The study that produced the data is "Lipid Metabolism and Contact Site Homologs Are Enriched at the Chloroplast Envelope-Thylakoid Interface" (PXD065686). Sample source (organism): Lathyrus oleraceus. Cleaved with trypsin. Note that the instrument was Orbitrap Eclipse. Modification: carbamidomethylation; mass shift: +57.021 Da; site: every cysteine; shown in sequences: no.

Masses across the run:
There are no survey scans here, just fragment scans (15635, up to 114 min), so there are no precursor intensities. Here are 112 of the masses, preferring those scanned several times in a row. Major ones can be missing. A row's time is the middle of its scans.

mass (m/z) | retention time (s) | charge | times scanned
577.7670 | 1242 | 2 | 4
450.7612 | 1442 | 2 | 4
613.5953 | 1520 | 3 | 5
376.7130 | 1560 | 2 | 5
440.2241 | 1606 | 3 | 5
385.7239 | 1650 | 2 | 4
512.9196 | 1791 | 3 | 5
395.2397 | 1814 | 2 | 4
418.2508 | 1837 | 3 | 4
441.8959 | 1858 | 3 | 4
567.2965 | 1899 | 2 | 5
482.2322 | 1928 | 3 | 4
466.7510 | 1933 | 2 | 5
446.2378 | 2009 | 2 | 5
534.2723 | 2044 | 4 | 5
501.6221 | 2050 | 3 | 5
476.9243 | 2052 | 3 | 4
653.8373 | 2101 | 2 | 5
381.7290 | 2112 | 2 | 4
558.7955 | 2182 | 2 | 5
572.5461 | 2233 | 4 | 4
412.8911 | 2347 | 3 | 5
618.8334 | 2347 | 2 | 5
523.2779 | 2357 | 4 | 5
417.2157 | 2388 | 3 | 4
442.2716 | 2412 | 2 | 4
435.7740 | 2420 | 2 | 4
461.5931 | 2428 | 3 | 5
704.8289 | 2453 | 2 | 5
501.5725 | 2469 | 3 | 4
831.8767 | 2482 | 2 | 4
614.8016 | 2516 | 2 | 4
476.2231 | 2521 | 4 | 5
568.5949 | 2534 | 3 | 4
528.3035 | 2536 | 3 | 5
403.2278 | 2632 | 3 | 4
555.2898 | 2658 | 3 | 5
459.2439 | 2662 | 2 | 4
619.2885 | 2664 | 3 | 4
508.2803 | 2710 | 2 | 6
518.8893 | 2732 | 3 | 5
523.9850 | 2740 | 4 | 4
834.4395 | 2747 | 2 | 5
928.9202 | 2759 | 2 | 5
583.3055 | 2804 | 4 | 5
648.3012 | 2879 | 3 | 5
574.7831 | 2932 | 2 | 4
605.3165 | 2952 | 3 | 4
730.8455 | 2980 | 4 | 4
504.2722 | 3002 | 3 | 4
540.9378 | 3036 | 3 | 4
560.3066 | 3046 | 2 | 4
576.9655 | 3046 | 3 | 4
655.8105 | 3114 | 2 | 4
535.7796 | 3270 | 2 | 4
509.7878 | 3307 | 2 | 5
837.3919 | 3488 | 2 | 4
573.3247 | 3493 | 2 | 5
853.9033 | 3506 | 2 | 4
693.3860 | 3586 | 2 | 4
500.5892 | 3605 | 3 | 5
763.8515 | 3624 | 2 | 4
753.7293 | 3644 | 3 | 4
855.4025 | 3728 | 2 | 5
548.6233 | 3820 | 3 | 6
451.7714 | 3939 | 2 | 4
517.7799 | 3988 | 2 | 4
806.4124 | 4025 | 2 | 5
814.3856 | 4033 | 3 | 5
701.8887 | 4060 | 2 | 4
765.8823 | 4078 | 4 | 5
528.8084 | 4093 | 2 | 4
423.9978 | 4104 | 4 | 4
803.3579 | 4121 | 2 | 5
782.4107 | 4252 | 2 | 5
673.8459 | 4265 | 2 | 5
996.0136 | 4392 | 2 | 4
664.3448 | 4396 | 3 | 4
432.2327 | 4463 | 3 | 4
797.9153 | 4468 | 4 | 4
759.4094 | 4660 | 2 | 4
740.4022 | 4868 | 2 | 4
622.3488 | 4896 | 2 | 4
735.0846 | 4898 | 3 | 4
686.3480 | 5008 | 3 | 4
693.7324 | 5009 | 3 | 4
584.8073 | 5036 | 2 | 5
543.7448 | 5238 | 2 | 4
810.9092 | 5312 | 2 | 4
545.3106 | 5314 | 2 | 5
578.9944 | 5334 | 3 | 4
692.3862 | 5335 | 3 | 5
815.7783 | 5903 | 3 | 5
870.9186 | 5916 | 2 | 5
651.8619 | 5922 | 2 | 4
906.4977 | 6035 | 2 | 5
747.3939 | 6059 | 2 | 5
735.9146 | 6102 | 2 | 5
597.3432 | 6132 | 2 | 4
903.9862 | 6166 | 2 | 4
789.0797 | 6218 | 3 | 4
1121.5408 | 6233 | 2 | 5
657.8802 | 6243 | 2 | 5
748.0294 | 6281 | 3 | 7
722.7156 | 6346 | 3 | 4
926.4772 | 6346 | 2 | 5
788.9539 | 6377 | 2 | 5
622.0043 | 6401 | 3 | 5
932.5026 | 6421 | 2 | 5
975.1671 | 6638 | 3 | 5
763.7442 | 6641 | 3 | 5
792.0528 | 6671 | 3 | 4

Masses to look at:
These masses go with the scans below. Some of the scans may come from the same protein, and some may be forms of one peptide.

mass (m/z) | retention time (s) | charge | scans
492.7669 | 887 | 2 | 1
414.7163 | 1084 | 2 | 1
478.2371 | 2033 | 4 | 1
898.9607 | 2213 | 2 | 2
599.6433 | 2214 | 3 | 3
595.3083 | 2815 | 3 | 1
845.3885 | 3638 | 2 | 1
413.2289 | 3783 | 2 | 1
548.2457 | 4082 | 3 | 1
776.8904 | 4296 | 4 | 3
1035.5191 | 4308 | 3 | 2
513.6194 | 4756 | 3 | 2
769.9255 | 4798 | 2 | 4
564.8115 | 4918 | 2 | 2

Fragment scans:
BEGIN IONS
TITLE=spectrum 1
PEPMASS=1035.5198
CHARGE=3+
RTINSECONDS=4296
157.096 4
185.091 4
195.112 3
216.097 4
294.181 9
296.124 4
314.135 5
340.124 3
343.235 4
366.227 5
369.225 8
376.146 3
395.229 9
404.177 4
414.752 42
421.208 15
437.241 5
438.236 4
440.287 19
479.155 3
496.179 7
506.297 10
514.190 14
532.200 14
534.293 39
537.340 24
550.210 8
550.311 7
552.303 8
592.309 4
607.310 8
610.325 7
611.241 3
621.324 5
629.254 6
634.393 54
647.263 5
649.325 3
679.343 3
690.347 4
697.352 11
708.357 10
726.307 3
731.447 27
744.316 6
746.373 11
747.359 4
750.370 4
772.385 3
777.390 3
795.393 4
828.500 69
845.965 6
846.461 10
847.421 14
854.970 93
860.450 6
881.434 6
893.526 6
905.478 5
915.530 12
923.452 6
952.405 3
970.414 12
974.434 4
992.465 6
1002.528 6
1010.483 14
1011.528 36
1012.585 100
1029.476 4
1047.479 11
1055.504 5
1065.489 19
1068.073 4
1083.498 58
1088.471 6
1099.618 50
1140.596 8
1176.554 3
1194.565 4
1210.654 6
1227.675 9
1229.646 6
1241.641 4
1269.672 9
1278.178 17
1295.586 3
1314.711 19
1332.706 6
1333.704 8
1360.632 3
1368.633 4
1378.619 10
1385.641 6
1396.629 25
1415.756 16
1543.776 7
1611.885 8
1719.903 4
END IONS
ID: SGSGSSSPPPEIPDTPPVTSQSPSPPPPPPVK
Confidence: near certain, 99%
What each peak is: SP-CO internal (157.096); SP internal (185.091); PP internal (195.112); SQ internal (216.097); PPV internal (294.181); PDT-H2O internal (296.124); PDT internal (314.135); y3 (343.235); y7^2+ (366.227); b5 (376.146); TPPV internal (395.229); TSQS internal (404.177); y8^2+ (414.752); PPPE internal (421.208); PPEI internal (437.241); y4 (440.287); b7-H2O (532.200); PPPEI internal (534.293); y5 (537.340); b7 (550.210); y11^2+ (550.311); PDTPPV internal (607.310); b8-H2O (629.254); y6 (634.393); b8 (647.263); PPEIPD internal (649.325); b9-H2O (726.307); y7 (731.447); b9 (744.316); y8 (828.500); y17-H2O^2+ (845.965); y17-NH3^2+ (846.461); y17^2+ (854.970); y9 (915.530); b11-H2O (952.405); b11 (970.414); y20-H2O^2+ (1002.528); y20^2+ (1011.528); y10 (1012.585); a12 (1055.504); b12-H2O (1065.489); y21^2+ (1068.073); b12 (1083.498); y11 (1099.618); y12-NH3 (1210.654); y12 (1227.675); y24^2+ (1229.646); y25-NH3^2+ (1269.672); y25^2+ (1278.178); b14 (1295.586); y13 (1314.711); a15 (1368.633); b15-H2O (1378.619); b15 (1396.629); y14 (1415.756); y16 (1611.885)

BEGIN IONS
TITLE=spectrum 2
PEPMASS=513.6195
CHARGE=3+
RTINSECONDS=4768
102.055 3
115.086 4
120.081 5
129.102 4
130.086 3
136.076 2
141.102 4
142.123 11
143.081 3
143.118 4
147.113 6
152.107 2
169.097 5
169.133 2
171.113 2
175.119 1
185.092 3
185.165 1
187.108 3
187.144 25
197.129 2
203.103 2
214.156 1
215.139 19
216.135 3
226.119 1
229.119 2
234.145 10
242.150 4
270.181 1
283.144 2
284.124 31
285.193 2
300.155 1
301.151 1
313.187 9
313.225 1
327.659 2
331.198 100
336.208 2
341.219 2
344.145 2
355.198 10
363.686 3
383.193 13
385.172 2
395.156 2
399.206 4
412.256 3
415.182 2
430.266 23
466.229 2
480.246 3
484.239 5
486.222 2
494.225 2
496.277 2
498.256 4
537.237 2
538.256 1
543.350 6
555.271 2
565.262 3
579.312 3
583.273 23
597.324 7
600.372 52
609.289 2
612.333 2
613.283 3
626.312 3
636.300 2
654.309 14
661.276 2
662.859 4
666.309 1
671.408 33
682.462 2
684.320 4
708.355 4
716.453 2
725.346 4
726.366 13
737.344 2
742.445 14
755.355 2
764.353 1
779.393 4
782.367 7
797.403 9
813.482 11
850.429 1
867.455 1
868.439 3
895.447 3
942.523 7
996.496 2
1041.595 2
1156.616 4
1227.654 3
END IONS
ID: ITPADVEAAAGIVPSK
Confidence: near certain, 99%
What each peak is: imm E (102.055); AA-CO internal (115.086); y1-H2O (129.102); y1-NH3 (130.086); PA-CO internal (141.102); AA internal (143.081); GI-CO internal (143.118); y1 (147.113); PA internal (169.097); GI internal (171.113); PS internal (185.092); a2 (187.144); b2-H2O (197.129); b2 (215.139); y2-H2O (216.135); VE internal (229.119); y2 (234.145); AGI internal (242.150); GIV internal (270.181); PAD internal (284.124); VEA internal (300.155); y3-H2O (313.187); y3 (331.198); y7^2+ (336.208); AGIV internal (341.219); DVE internal (344.145); PADV internal (383.193); TPAD internal (385.172); y4-H2O (412.256); ADVE internal (415.182); y4 (430.266); b5-H2O (480.246); b5 (498.256); y5 (543.350); b6-H2O (579.312); PADVEA internal (583.273); b6 (597.324); y6 (600.372); y14^2+ (662.859); y7 (671.408); b7-H2O (708.355); b7 (726.366); y8 (742.445); b8-H2O (779.393); b8 (797.403); y9 (813.482); b9-H2O (850.429); b9 (868.439); y10 (942.523); b11 (996.496); y11 (1041.595); y12 (1156.616); y13 (1227.654)

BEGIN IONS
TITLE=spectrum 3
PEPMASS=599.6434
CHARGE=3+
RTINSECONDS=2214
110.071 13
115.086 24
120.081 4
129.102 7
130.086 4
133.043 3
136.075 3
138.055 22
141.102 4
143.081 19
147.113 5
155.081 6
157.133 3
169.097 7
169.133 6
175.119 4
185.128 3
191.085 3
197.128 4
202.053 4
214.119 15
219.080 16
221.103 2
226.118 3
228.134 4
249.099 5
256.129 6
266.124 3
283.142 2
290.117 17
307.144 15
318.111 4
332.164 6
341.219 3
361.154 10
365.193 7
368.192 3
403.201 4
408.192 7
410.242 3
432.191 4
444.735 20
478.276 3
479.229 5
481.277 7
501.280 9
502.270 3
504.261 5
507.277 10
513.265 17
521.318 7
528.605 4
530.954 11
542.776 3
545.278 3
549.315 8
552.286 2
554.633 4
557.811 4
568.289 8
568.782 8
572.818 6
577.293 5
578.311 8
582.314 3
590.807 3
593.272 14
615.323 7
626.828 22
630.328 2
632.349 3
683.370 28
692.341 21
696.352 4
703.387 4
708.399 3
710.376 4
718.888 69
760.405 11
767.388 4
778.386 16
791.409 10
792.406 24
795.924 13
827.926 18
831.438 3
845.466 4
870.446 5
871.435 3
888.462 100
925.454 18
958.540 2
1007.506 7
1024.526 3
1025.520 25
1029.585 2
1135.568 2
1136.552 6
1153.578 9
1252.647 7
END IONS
ID: AAAM(ox)ALVQHPVVNATCK
Confidence: near certain, 99%
What each peak is: imm H (110.071); a2 (115.086); y1-H2O (129.102); y1-NH3 (130.086); imm C(cam) (133.043); b2 (143.081); y1 (147.113); AL-CO internal (157.133); PV-CO internal (169.133); AL internal (185.128); AM(ox)-CO internal (191.085); PV internal (197.128); b3 (214.119); AM(ox) internal (219.080); VQ internal (228.134); QH internal (266.124); y2-NH3 (290.117); y2 (307.144); M(ox)AL internal (332.164); LVQ internal (341.219); b4 (361.154); VQH internal (365.193); b5-CH4SO (368.192); AM(ox)AL internal (403.201); y3 (408.192); PVVN internal (410.242); b5 (432.191); y8^2+ (444.735); LVQH internal (478.276); y4 (479.229); b6-CH4SO (481.277); y9-H2O^2+ (504.261); y9^2+ (513.265); y14^3+ (528.605); b6 (545.278); y15^3+ (552.286); y10-H2O^2+ (568.289); y10-NH3^2+ (568.782); y10^2+ (577.293); prec-CH4SO^3+ (578.311); y5 (593.272); y11^2+ (626.828); y12^2+ (683.370); y6 (692.341); b8-CH4SO (708.399); y13-NH3^2+ (710.376); y13^2+ (718.888); y14-CH4SO^2+ (760.405); y7 (791.409); y14^2+ (792.406); y15-CH4SO^2+ (795.924); y15^2+ (827.926); b9-CH4SO (845.466); y8-H2O (870.446); y8-NH3 (871.435); y8 (888.462); y9-H2O (1007.506); y9 (1025.520); y10-H2O (1135.568); y10-NH3 (1136.552); y10 (1153.578); y11 (1252.647)

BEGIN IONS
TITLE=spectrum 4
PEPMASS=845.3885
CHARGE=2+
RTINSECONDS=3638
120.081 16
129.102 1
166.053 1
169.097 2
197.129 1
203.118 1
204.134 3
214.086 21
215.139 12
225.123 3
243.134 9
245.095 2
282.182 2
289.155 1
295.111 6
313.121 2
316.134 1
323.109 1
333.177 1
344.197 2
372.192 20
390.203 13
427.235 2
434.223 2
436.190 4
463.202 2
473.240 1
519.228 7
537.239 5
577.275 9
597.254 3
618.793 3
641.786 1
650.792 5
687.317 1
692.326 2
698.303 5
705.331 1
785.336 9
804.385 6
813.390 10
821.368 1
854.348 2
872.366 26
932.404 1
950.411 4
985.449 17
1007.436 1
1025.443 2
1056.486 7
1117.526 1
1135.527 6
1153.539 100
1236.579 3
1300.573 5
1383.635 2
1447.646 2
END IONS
ID: EIFM(ox)PALSSTM(diox)TEGK
Confidence: very likely, 90%
What each peak is: imm F (120.081); y1-H2O (129.102); PA internal (169.097); y2 (204.134); a2 (215.139); b2-H2O (225.123); b2 (243.134); M(ox)P internal (245.095); PAL internal (282.182); FM(ox) internal (295.111); M(ox)PA internal (316.134); y3 (333.177); b3-H2O (372.192); b3 (390.203); y4 (434.223); FM(ox)PA internal (463.202); b4-CH4SO (473.240); b4-H2O (519.228); b4 (537.239); y11^2+ (577.275); y5 (597.254); y12-CH4SO^2+ (618.793); y12-H2O^2+ (641.786); y12^2+ (650.792); b6-H2O (687.317); y6 (698.303); b6 (705.331); y7 (785.336); prec-CH4SO^2+ (813.390); y8 (872.366); y9 (985.449); y10 (1056.486); y11-H2O (1135.527); y11 (1153.539); y12-CH4SO (1236.579); y12 (1300.573); y13 (1447.646)

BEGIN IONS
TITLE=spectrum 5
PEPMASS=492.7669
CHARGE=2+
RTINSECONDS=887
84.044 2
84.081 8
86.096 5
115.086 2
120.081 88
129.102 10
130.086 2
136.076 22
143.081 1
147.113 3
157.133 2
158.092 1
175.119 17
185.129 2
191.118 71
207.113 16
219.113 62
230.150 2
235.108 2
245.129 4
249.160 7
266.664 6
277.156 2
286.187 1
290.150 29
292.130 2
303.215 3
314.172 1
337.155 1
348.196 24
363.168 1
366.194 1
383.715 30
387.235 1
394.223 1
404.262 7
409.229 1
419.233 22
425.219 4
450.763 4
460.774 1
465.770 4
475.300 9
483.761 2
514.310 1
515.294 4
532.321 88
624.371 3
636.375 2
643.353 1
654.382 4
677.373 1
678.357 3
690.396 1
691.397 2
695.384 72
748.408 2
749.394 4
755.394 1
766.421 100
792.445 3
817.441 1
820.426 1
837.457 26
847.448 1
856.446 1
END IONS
ID: FAAYGATKR
Confidence: near certain, 99%
What each peak is: imm K-NH3 (84.081); AA-CO internal (115.086); imm F (120.081); imm Y (136.076); AA internal (143.081); y1-NH3 (158.092); y1 (175.119); a2 (191.118); AY-CO internal (207.113); b2 (219.113); TK internal (230.150); AY internal (235.108); y5^2+ (266.664); y2-NH3 (286.187); b3 (290.150); AYG internal (292.130); y2 (303.215); y6^2+ (348.196); AAYG internal (363.168); y7^2+ (383.715); y3-NH3 (387.235); y3 (404.262); y8^2+ (419.233); y4 (475.300); prec-H2O^2+ (483.761); y5-H2O (514.310); y5-NH3 (515.294); y5 (532.321); y6-H2O (677.373); y6-NH3 (678.357); y6 (695.384); y7-H2O (748.408); y7-NH3 (749.394); y7 (766.421); y8-NH3 (820.426); y8 (837.457)

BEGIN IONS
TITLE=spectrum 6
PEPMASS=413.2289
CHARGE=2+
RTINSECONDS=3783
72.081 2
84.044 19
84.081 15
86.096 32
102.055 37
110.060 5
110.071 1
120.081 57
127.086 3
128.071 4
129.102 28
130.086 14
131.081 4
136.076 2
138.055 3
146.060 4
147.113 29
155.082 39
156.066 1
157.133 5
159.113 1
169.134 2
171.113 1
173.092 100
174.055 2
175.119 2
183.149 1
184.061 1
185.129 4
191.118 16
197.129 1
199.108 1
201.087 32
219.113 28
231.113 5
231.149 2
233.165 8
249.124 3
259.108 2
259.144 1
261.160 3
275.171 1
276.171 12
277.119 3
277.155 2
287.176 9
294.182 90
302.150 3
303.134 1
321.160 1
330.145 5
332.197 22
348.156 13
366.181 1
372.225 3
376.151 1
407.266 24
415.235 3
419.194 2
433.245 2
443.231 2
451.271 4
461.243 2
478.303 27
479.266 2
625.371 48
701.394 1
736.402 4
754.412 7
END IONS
ID: AEFAIFK
Confidence: near certain, 99%
What each peak is: imm E-H2O (84.044); imm K-NH3 (84.081); imm L/I (86.096); imm E (102.055); imm F (120.081); y1-H2O (129.102); y1-NH3 (130.086); y1 (147.113); AI-CO internal (157.133); a2 (173.092); AI internal (185.129); FA-CO internal (191.118); b2 (201.087); FA internal (219.113); IF-CO internal (233.165); EF-CO internal (249.124); EF-H2O internal (259.108); IF internal (261.160); y2-H2O (276.171); EF internal (277.119); y2-NH3 (277.155); y2 (294.182); b3-H2O (330.145); FAI internal (332.197); b3 (348.156); y3 (407.266); b4 (419.194); EFAI internal (461.243); y4 (478.303); FAIF internal (479.266); y5 (625.371); y6-H2O (736.402); y6 (754.412)

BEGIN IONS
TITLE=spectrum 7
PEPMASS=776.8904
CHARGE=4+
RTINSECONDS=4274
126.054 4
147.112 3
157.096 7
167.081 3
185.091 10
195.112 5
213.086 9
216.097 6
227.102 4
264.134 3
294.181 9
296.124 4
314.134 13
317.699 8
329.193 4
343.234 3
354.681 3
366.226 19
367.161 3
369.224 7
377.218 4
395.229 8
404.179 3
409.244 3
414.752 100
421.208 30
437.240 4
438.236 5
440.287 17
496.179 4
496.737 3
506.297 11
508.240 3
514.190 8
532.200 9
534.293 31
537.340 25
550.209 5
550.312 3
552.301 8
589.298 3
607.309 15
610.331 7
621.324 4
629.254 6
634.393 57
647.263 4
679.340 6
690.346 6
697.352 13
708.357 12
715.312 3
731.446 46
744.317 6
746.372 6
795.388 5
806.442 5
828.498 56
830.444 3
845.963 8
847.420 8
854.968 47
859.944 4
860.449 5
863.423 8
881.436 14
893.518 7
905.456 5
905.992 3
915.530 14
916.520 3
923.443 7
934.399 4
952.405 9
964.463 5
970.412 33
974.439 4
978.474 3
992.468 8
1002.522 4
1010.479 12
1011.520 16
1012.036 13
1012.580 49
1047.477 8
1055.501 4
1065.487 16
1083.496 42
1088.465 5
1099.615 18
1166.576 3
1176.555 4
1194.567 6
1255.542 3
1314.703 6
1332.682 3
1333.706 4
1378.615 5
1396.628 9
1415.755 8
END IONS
The same neutral mass as scan 1, at another charge and at about the same time. Recurring here: that scan's y8^2+, y9, y10, y11, y11^2+, y13, y14 and y17^2+.
ID: SGSGSSSPPPEIPDTPPVTSQSPSPPPPPPVK
Confidence: near certain, 99%
What each peak is: y1 (147.112); SP-CO internal (157.096); SP-H2O internal (167.081); SP internal (185.091); PP internal (195.112); PD internal (213.086); SQ internal (216.097); PE internal (227.102); PPV internal (294.181); PDT-H2O internal (296.124); PDT internal (314.134); y6^2+ (317.699); y3 (343.234); y7^2+ (366.226); TPPV internal (395.229); TSQS internal (404.179); y8^2+ (414.752); PPPE internal (421.208); PPEI internal (437.240); y4 (440.287); PDTPP internal (508.240); b7-H2O (532.200); PPPEI internal (534.293); y5 (537.340); b7 (550.209); y11^2+ (550.312); PDTPPV internal (607.309); b8-H2O (629.254); y6 (634.393); b8 (647.263); y7 (731.446); b9 (744.317); y16^2+ (806.442); y8 (828.498); y17-H2O^2+ (845.963); y17^2+ (854.968); y9 (915.530); b11-H2O (952.405); b11 (970.412); y20-H2O^2+ (1002.522); y10 (1012.580); a12 (1055.501); b12-H2O (1065.487); b12 (1083.496); y11 (1099.615); y13 (1314.703); b15-H2O (1378.615); b15 (1396.628); y14 (1415.755)

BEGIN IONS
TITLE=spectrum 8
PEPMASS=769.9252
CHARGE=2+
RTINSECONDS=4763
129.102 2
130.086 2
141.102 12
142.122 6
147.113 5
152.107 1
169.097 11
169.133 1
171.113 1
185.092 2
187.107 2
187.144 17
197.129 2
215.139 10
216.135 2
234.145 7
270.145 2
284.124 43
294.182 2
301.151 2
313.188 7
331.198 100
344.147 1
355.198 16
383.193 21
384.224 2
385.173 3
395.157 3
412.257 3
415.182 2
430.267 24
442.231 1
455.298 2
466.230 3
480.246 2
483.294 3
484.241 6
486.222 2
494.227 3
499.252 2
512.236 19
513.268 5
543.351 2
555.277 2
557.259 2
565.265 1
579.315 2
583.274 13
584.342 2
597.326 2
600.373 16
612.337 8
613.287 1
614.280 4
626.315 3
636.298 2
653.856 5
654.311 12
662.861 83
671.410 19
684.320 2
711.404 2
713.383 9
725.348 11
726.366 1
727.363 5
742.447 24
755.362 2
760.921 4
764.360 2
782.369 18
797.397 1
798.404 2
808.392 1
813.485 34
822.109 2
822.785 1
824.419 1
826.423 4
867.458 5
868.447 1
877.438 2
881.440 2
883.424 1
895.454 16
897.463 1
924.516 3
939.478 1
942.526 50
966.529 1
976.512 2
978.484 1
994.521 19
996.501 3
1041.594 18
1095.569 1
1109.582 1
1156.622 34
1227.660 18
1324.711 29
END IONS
Same neutral mass as scan 2, at another charge and at about the same time. Shared peaks include that scan's y7, y8, y9, y10, y11, y12, y13 and y14^2+.
ID: ITPADVEAAAGIVPSK
Confidence: near certain, 99%
What each peak is: y1-H2O (129.102); y1-NH3 (130.086); PA-CO internal (141.102); y1 (147.113); PA internal (169.097); GI internal (171.113); PS internal (185.092); a2 (187.144); b2-H2O (197.129); b2 (215.139); y2-H2O (216.135); y2 (234.145); TPA internal (270.145); PAD internal (284.124); b3-H2O (294.182); y3-H2O (313.188); y3 (331.198); DVE internal (344.147); PADV internal (383.193); TPAD internal (385.173); y4-H2O (412.257); ADVE internal (415.182); y4 (430.267); b5-H2O (480.246); PADVE internal (512.236); y5 (543.351); b6-H2O (579.315); PADVEA internal (583.274); b6 (597.326); y6 (600.373); y14-H2O^2+ (653.856); y14^2+ (662.861); y7 (671.410); y15^2+ (713.383); b7 (726.366); y8 (742.447); prec-H2O^2+ (760.921); b8 (797.397); y9 (813.485); b9 (868.447); y10-H2O (924.516); b10 (939.478); y10 (942.526); b11-H2O (978.484); b11 (996.501); y11 (1041.594); b12 (1109.582); y12 (1156.622); y13 (1227.660); y14 (1324.711)

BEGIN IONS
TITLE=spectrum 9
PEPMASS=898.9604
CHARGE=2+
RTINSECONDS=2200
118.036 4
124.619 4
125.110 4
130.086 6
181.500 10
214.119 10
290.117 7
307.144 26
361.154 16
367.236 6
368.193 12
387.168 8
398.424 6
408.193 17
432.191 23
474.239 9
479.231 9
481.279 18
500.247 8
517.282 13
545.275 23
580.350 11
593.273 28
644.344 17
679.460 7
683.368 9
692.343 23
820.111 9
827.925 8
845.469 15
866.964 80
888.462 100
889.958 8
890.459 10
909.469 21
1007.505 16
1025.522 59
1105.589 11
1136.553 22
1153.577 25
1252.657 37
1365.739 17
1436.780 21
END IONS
The same neutral mass as scan 3, at another charge and at about the same time. Shared peaks include that scan's y5, y6, y8, y9, y10, y11, y12^2+ and y15^2+.
ID: AAAM(ox)ALVQHPVVNATCK
Confidence: near certain, 99%
What each peak is: y1-NH3 (130.086); b3 (214.119); y2-NH3 (290.117); y2 (307.144); b4 (361.154); b5-CH4SO (368.193); y3 (408.193); b5 (432.191); y4 (479.231); b6-CH4SO (481.279); a6 (517.282); b6 (545.275); b7-CH4SO (580.350); y5 (593.273); b7 (644.344); y12^2+ (683.368); y6 (692.343); y15^2+ (827.925); b9-CH4SO (845.469); prec-CH4SO^2+ (866.964); y8 (888.462); prec-H2O^2+ (889.958); prec-NH3^2+ (890.459); b9 (909.469); y9-H2O (1007.505); y9 (1025.522); b11 (1105.589); y10-NH3 (1136.553); y10 (1153.577); y11 (1252.657); y12 (1365.739); y13 (1436.780)

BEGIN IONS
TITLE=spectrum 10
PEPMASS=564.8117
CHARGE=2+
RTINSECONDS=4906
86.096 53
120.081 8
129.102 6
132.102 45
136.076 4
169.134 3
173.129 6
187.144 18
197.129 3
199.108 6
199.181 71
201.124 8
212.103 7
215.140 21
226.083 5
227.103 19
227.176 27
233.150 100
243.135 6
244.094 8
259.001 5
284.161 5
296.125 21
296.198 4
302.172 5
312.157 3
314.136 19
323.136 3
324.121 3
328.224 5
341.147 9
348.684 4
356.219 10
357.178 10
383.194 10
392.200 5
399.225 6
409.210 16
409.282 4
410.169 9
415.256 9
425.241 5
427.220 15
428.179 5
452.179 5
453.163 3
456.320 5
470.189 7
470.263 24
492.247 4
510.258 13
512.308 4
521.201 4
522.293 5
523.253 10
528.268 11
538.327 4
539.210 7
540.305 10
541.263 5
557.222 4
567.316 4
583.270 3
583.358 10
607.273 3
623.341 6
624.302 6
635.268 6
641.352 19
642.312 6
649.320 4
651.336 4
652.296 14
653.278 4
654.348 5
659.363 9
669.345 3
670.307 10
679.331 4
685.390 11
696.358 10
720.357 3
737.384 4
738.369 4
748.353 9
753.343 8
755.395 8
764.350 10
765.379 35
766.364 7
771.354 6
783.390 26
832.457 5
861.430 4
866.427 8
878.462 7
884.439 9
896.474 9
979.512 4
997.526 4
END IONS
ID: IIENPESLTL
Confidence: near certain, 99%
What each peak is: imm L/I (86.096); y1 (132.102); SL-CO internal (173.129); PE-CO internal (199.108); a2 (199.181); SL internal (201.124); NP internal (212.103); y2-H2O (215.140); EN-H2O internal (226.083); PE internal (227.103); b2 (227.176); y2 (233.150); IE internal (243.135); EN internal (244.094); SLT-H2O internal (284.161); PES-H2O internal (296.125); SLT internal (302.172); PES internal (314.136); ENP-H2O internal (323.136); a3 (328.224); ENP internal (341.147); b3 (356.219); IEN internal (357.178); y4-H2O (415.256); PESL internal (427.220); NPES internal (428.179); ENPE internal (470.189); b4 (470.263); PESLT internal (528.268); b5 (567.316); y6-H2O (641.352); y6 (659.363); b6-NH3 (679.331); b6 (696.358); y7-H2O (755.395); b7-H2O (765.379); b7-NH3 (766.364); b7 (783.390); b8-H2O (878.462); y8-H2O (884.439); b8 (896.474); b9-H2O (979.512); b9 (997.526)
Likely also present: DLKYEDPFDNPLVK/3 at m/z 564.95, with y4 (456.320); b5 (649.320); y6 (685.390); b6 (764.350); y7 (832.457)

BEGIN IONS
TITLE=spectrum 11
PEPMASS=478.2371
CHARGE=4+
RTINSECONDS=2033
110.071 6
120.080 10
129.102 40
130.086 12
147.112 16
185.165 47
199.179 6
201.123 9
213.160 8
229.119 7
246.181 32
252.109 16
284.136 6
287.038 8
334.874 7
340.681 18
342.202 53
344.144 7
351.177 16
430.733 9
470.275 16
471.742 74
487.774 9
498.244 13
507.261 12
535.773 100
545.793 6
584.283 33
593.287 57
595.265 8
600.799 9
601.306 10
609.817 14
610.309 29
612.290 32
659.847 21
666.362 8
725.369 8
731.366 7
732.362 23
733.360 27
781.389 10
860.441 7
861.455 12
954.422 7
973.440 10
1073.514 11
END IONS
ID: GGHVFNIDGAGSDGRPTPR
Confidence: near certain, 99%
What each peak is: imm H (110.071); imm F (120.080); ID-CO internal (201.123); ID internal (229.119); b3 (252.109); y6^2+ (342.202); b4 (351.177); y4 (470.275); y9^2+ (471.742); b5 (498.244); y10^2+ (507.261); y11^2+ (535.773); y12-H2O^2+ (584.283); y12^2+ (593.287); b6-NH3 (595.265); b6 (612.290); y6-NH3 (666.362); b7 (725.369); y7-NH3 (781.389)

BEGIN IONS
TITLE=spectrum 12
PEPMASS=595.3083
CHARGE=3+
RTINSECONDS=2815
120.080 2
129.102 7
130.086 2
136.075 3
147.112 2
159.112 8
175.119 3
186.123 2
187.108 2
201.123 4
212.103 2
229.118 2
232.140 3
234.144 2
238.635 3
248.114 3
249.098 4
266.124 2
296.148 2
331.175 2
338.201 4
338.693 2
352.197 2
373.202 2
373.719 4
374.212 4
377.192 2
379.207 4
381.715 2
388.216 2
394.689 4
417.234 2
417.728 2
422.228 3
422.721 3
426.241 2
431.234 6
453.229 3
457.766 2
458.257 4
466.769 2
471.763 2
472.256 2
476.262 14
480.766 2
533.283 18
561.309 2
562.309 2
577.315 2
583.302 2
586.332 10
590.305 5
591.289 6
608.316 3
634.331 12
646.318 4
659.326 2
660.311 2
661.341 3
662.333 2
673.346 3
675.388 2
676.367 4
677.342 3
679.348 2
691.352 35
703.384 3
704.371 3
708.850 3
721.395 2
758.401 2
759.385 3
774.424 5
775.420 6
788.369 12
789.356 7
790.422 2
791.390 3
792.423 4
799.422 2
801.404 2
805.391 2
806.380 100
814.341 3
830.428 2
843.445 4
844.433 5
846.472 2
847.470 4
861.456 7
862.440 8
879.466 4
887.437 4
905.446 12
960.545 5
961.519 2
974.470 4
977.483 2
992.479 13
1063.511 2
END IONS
ID: QHKVDIASVN(deam)GTGPFGR
Confidence: near certain, 99%
What each peak is: imm F (120.080); SV-CO internal (159.112); y1 (175.119); SV internal (187.108); DI-CO internal (201.123); DI internal (229.118); y2 (232.140); y4^2+ (238.635); b2-H2O (248.114); b2-NH3 (249.098); b2 (266.124); b5-NH3^2+ (296.148); b6-H2O^2+ (352.197); b3-NH3 (377.192); y3 (379.207); y8-H2O^2+ (394.689); b8-H2O^2+ (431.234); y9^2+ (453.229); y4 (476.262); b9-H2O^2+ (480.766); y5 (533.283); b5-H2O (590.305); b5-NH3 (591.289); b5 (608.316); y6 (634.331); y13^2+ (646.318); y7-H2O (673.346); y7 (691.352); b6-H2O (703.384); b6-NH3 (704.371); b6 (721.395); b7-H2O (774.424); y8-H2O (788.369); y8-NH3 (789.356); y8 (806.380); b8-H2O (861.456); b8-NH3 (862.440); b8 (879.466); y9-H2O (887.437); y9 (905.446); b9-NH3 (961.519); y10-H2O (974.470); y10 (992.479); y11 (1063.511)

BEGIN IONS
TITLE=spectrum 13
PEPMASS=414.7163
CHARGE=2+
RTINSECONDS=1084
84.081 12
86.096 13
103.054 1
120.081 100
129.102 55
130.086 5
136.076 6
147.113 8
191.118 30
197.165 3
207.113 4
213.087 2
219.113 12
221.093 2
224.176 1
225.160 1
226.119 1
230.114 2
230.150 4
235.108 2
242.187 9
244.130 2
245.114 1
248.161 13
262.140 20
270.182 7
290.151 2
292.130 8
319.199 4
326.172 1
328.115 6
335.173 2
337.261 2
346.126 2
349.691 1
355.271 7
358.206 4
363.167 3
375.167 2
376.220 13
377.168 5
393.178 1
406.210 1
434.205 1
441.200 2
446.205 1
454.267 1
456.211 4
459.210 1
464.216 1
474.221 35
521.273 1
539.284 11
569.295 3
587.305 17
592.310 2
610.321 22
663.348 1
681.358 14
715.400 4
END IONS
Compared with scan 5, this peptide measures about 156.10 Da lighter. Recurring here: scan 5's b2 and b3. Moved by the same mass: scan 5's y2 to 147.113 (y1 here), y3 to 248.161 (y2 here), y4 to 319.199 (y3 here), y5 to 376.220 (y4 here), y6 to 539.284 (y5 here).
ID: FAAYGATK
Confidence: near certain, 99%
What each peak is: imm K-NH3 (84.081); imm F (120.081); y1-H2O (129.102); y1-NH3 (130.086); imm Y (136.076); y1 (147.113); a2 (191.118); AY-CO internal (207.113); b2 (219.113); YG internal (221.093); GAT internal (230.114); y2-H2O (230.150); AY internal (235.108); y2 (248.161); b3 (290.151); AYG internal (292.130); y3 (319.199); y4-H2O (358.206); AAYG internal (363.167); y4 (376.220); YGAT internal (393.178); y5-H2O (521.273); y5 (539.284); y6-H2O (592.310); y6 (610.321); y7-H2O (663.348); y7 (681.358)
Likely also present: IKIPDDK/2 at m/z 414.75, with b2 (242.187); y2 (262.140); b3 (355.271); y3 (377.168); y4 (474.221); y5 (587.305); y6 (715.400)

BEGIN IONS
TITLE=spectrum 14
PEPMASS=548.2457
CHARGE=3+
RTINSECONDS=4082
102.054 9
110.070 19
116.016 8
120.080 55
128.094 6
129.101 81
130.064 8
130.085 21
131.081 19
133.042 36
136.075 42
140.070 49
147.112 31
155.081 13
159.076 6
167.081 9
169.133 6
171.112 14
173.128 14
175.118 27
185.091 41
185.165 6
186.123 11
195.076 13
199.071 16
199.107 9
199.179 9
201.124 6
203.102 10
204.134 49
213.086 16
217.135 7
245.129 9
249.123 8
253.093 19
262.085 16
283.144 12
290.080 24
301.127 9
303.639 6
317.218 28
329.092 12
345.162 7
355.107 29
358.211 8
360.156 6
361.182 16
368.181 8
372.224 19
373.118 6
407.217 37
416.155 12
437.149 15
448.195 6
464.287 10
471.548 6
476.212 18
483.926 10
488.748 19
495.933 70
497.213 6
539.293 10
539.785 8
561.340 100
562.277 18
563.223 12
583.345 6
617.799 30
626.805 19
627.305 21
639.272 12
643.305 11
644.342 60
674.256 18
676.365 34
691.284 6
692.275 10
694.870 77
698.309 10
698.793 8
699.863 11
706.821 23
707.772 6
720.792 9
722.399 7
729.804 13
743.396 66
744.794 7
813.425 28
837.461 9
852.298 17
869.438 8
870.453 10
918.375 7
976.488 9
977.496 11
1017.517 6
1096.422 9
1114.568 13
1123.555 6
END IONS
ID: ETCEFYHDPFLGK
Confidence: near certain, 99%
What each peak is: a1 (102.054); imm H (110.070); imm F (120.080); y1-H2O (129.101); y1-NH3 (130.085); imm C(cam) (133.042); imm Y (136.075); y1 (147.112); y2-H2O (186.123); a2 (203.102); y2 (204.134); b2-H2O (213.086); y3 (317.218); PFL internal (358.211); DPF internal (360.156); b3-H2O (373.118); y7^2+ (407.217); YHD internal (416.155); CEF internal (437.149); FYH internal (448.195); y4 (464.287); y11^3+ (471.548); y8^2+ (488.748); HDPF internal (497.213); y5 (561.340); y9^2+ (562.277); FYHD internal (563.223); y10-H2O^2+ (617.799); y10^2+ (626.805); y10^2+ isotope (627.305); y6 (676.365); y11-NH3^2+ (698.309); y11^2+ (706.821); y7 (813.425); y8 (976.488); y8 isotope (977.496); y9 (1123.555)

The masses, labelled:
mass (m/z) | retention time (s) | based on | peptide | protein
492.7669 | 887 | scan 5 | FAAYGATKR | chlorophyll(ide) b reductase (A0A9D5AQL5)
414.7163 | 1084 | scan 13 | FAAYGATK | chlorophyll(ide) b reductase (A0A9D5AQL5)
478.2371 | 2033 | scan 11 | GGHVFNIDGAGSDGRPTPR | chlorophyll(ide) b reductase (A0A9D5AQL5)
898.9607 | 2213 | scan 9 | AAAM(ox)ALVQHPVVNATCK | Dihydrolipoamide acetyltransferase component of pyruvate dehydrogenase complex (A0A9D4WGX6)
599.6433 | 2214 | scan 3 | AAAM(ox)ALVQHPVVNATCK | Dihydrolipoamide acetyltransferase component of pyruvate dehydrogenase complex (A0A9D4WGX6)
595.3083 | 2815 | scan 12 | QHKVDIASVN(deam)GTGPFGR | Dihydrolipoamide acetyltransferase component of pyruvate dehydrogenase complex (A0A9D4WGX6)
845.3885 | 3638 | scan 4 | EIFM(ox)PALSSTM(diox)TEGK | Dihydrolipoamide acetyltransferase component of pyruvate dehydrogenase complex (A0A9D4WGX6)
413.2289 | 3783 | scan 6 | AEFAIFK | Single-stranded DNA-binding protein why1 (A0A9D4YHY6)
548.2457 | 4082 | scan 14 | ETCEFYHDPFLGK | Single-stranded DNA-binding protein why1 (A0A9D4YHY6)
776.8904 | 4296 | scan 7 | SGSGSSSPPPEIPDTPPVTSQSPSPPPPPPVK | Dihydrolipoamide acetyltransferase component of pyruvate dehydrogenase complex (A0A9D4WGX6)
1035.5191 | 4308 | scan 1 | SGSGSSSPPPEIPDTPPVTSQSPSPPPPPPVK | Dihydrolipoamide acetyltransferase component of pyruvate dehydrogenase complex (A0A9D4WGX6)
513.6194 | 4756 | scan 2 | ITPADVEAAAGIVPSK | Dihydrolipoamide acetyltransferase component of pyruvate dehydrogenase complex (A0A9D4WGX6)
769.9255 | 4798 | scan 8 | ITPADVEAAAGIVPSK | Dihydrolipoamide acetyltransferase component of pyruvate dehydrogenase complex (A0A9D4WGX6)
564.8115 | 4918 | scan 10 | IIENPESLTL | Dihydrolipoamide acetyltransferase component of pyruvate dehydrogenase complex (A0A9D4WGX6)

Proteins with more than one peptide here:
- Scans 1, 2, 3, 4, 7, 8, 9, 10 and 12: 6 peptides of Dihydrolipoamide acetyltransferase component of pyruvate dehydrogenase complex (KIW84_066128, A0A9D4WGX6). These scans cover residues 54-68, 145-176, 197-229, 318-334 and 473-482 of its 482 residues.
- Scans 5, 11 and 13: 3 peptides of chlorophyll(ide) b reductase (KIW84_044602, A0A9D5AQL5). These scans cover residues 218-245 of its 355 residues.
- Scans 6 and 14: 2 peptides of Single-stranded DNA-binding protein why1 (KIW84_023628, A0A9D4YHY6). These scans cover residues 170-182 and 227-233 of its 344 residues.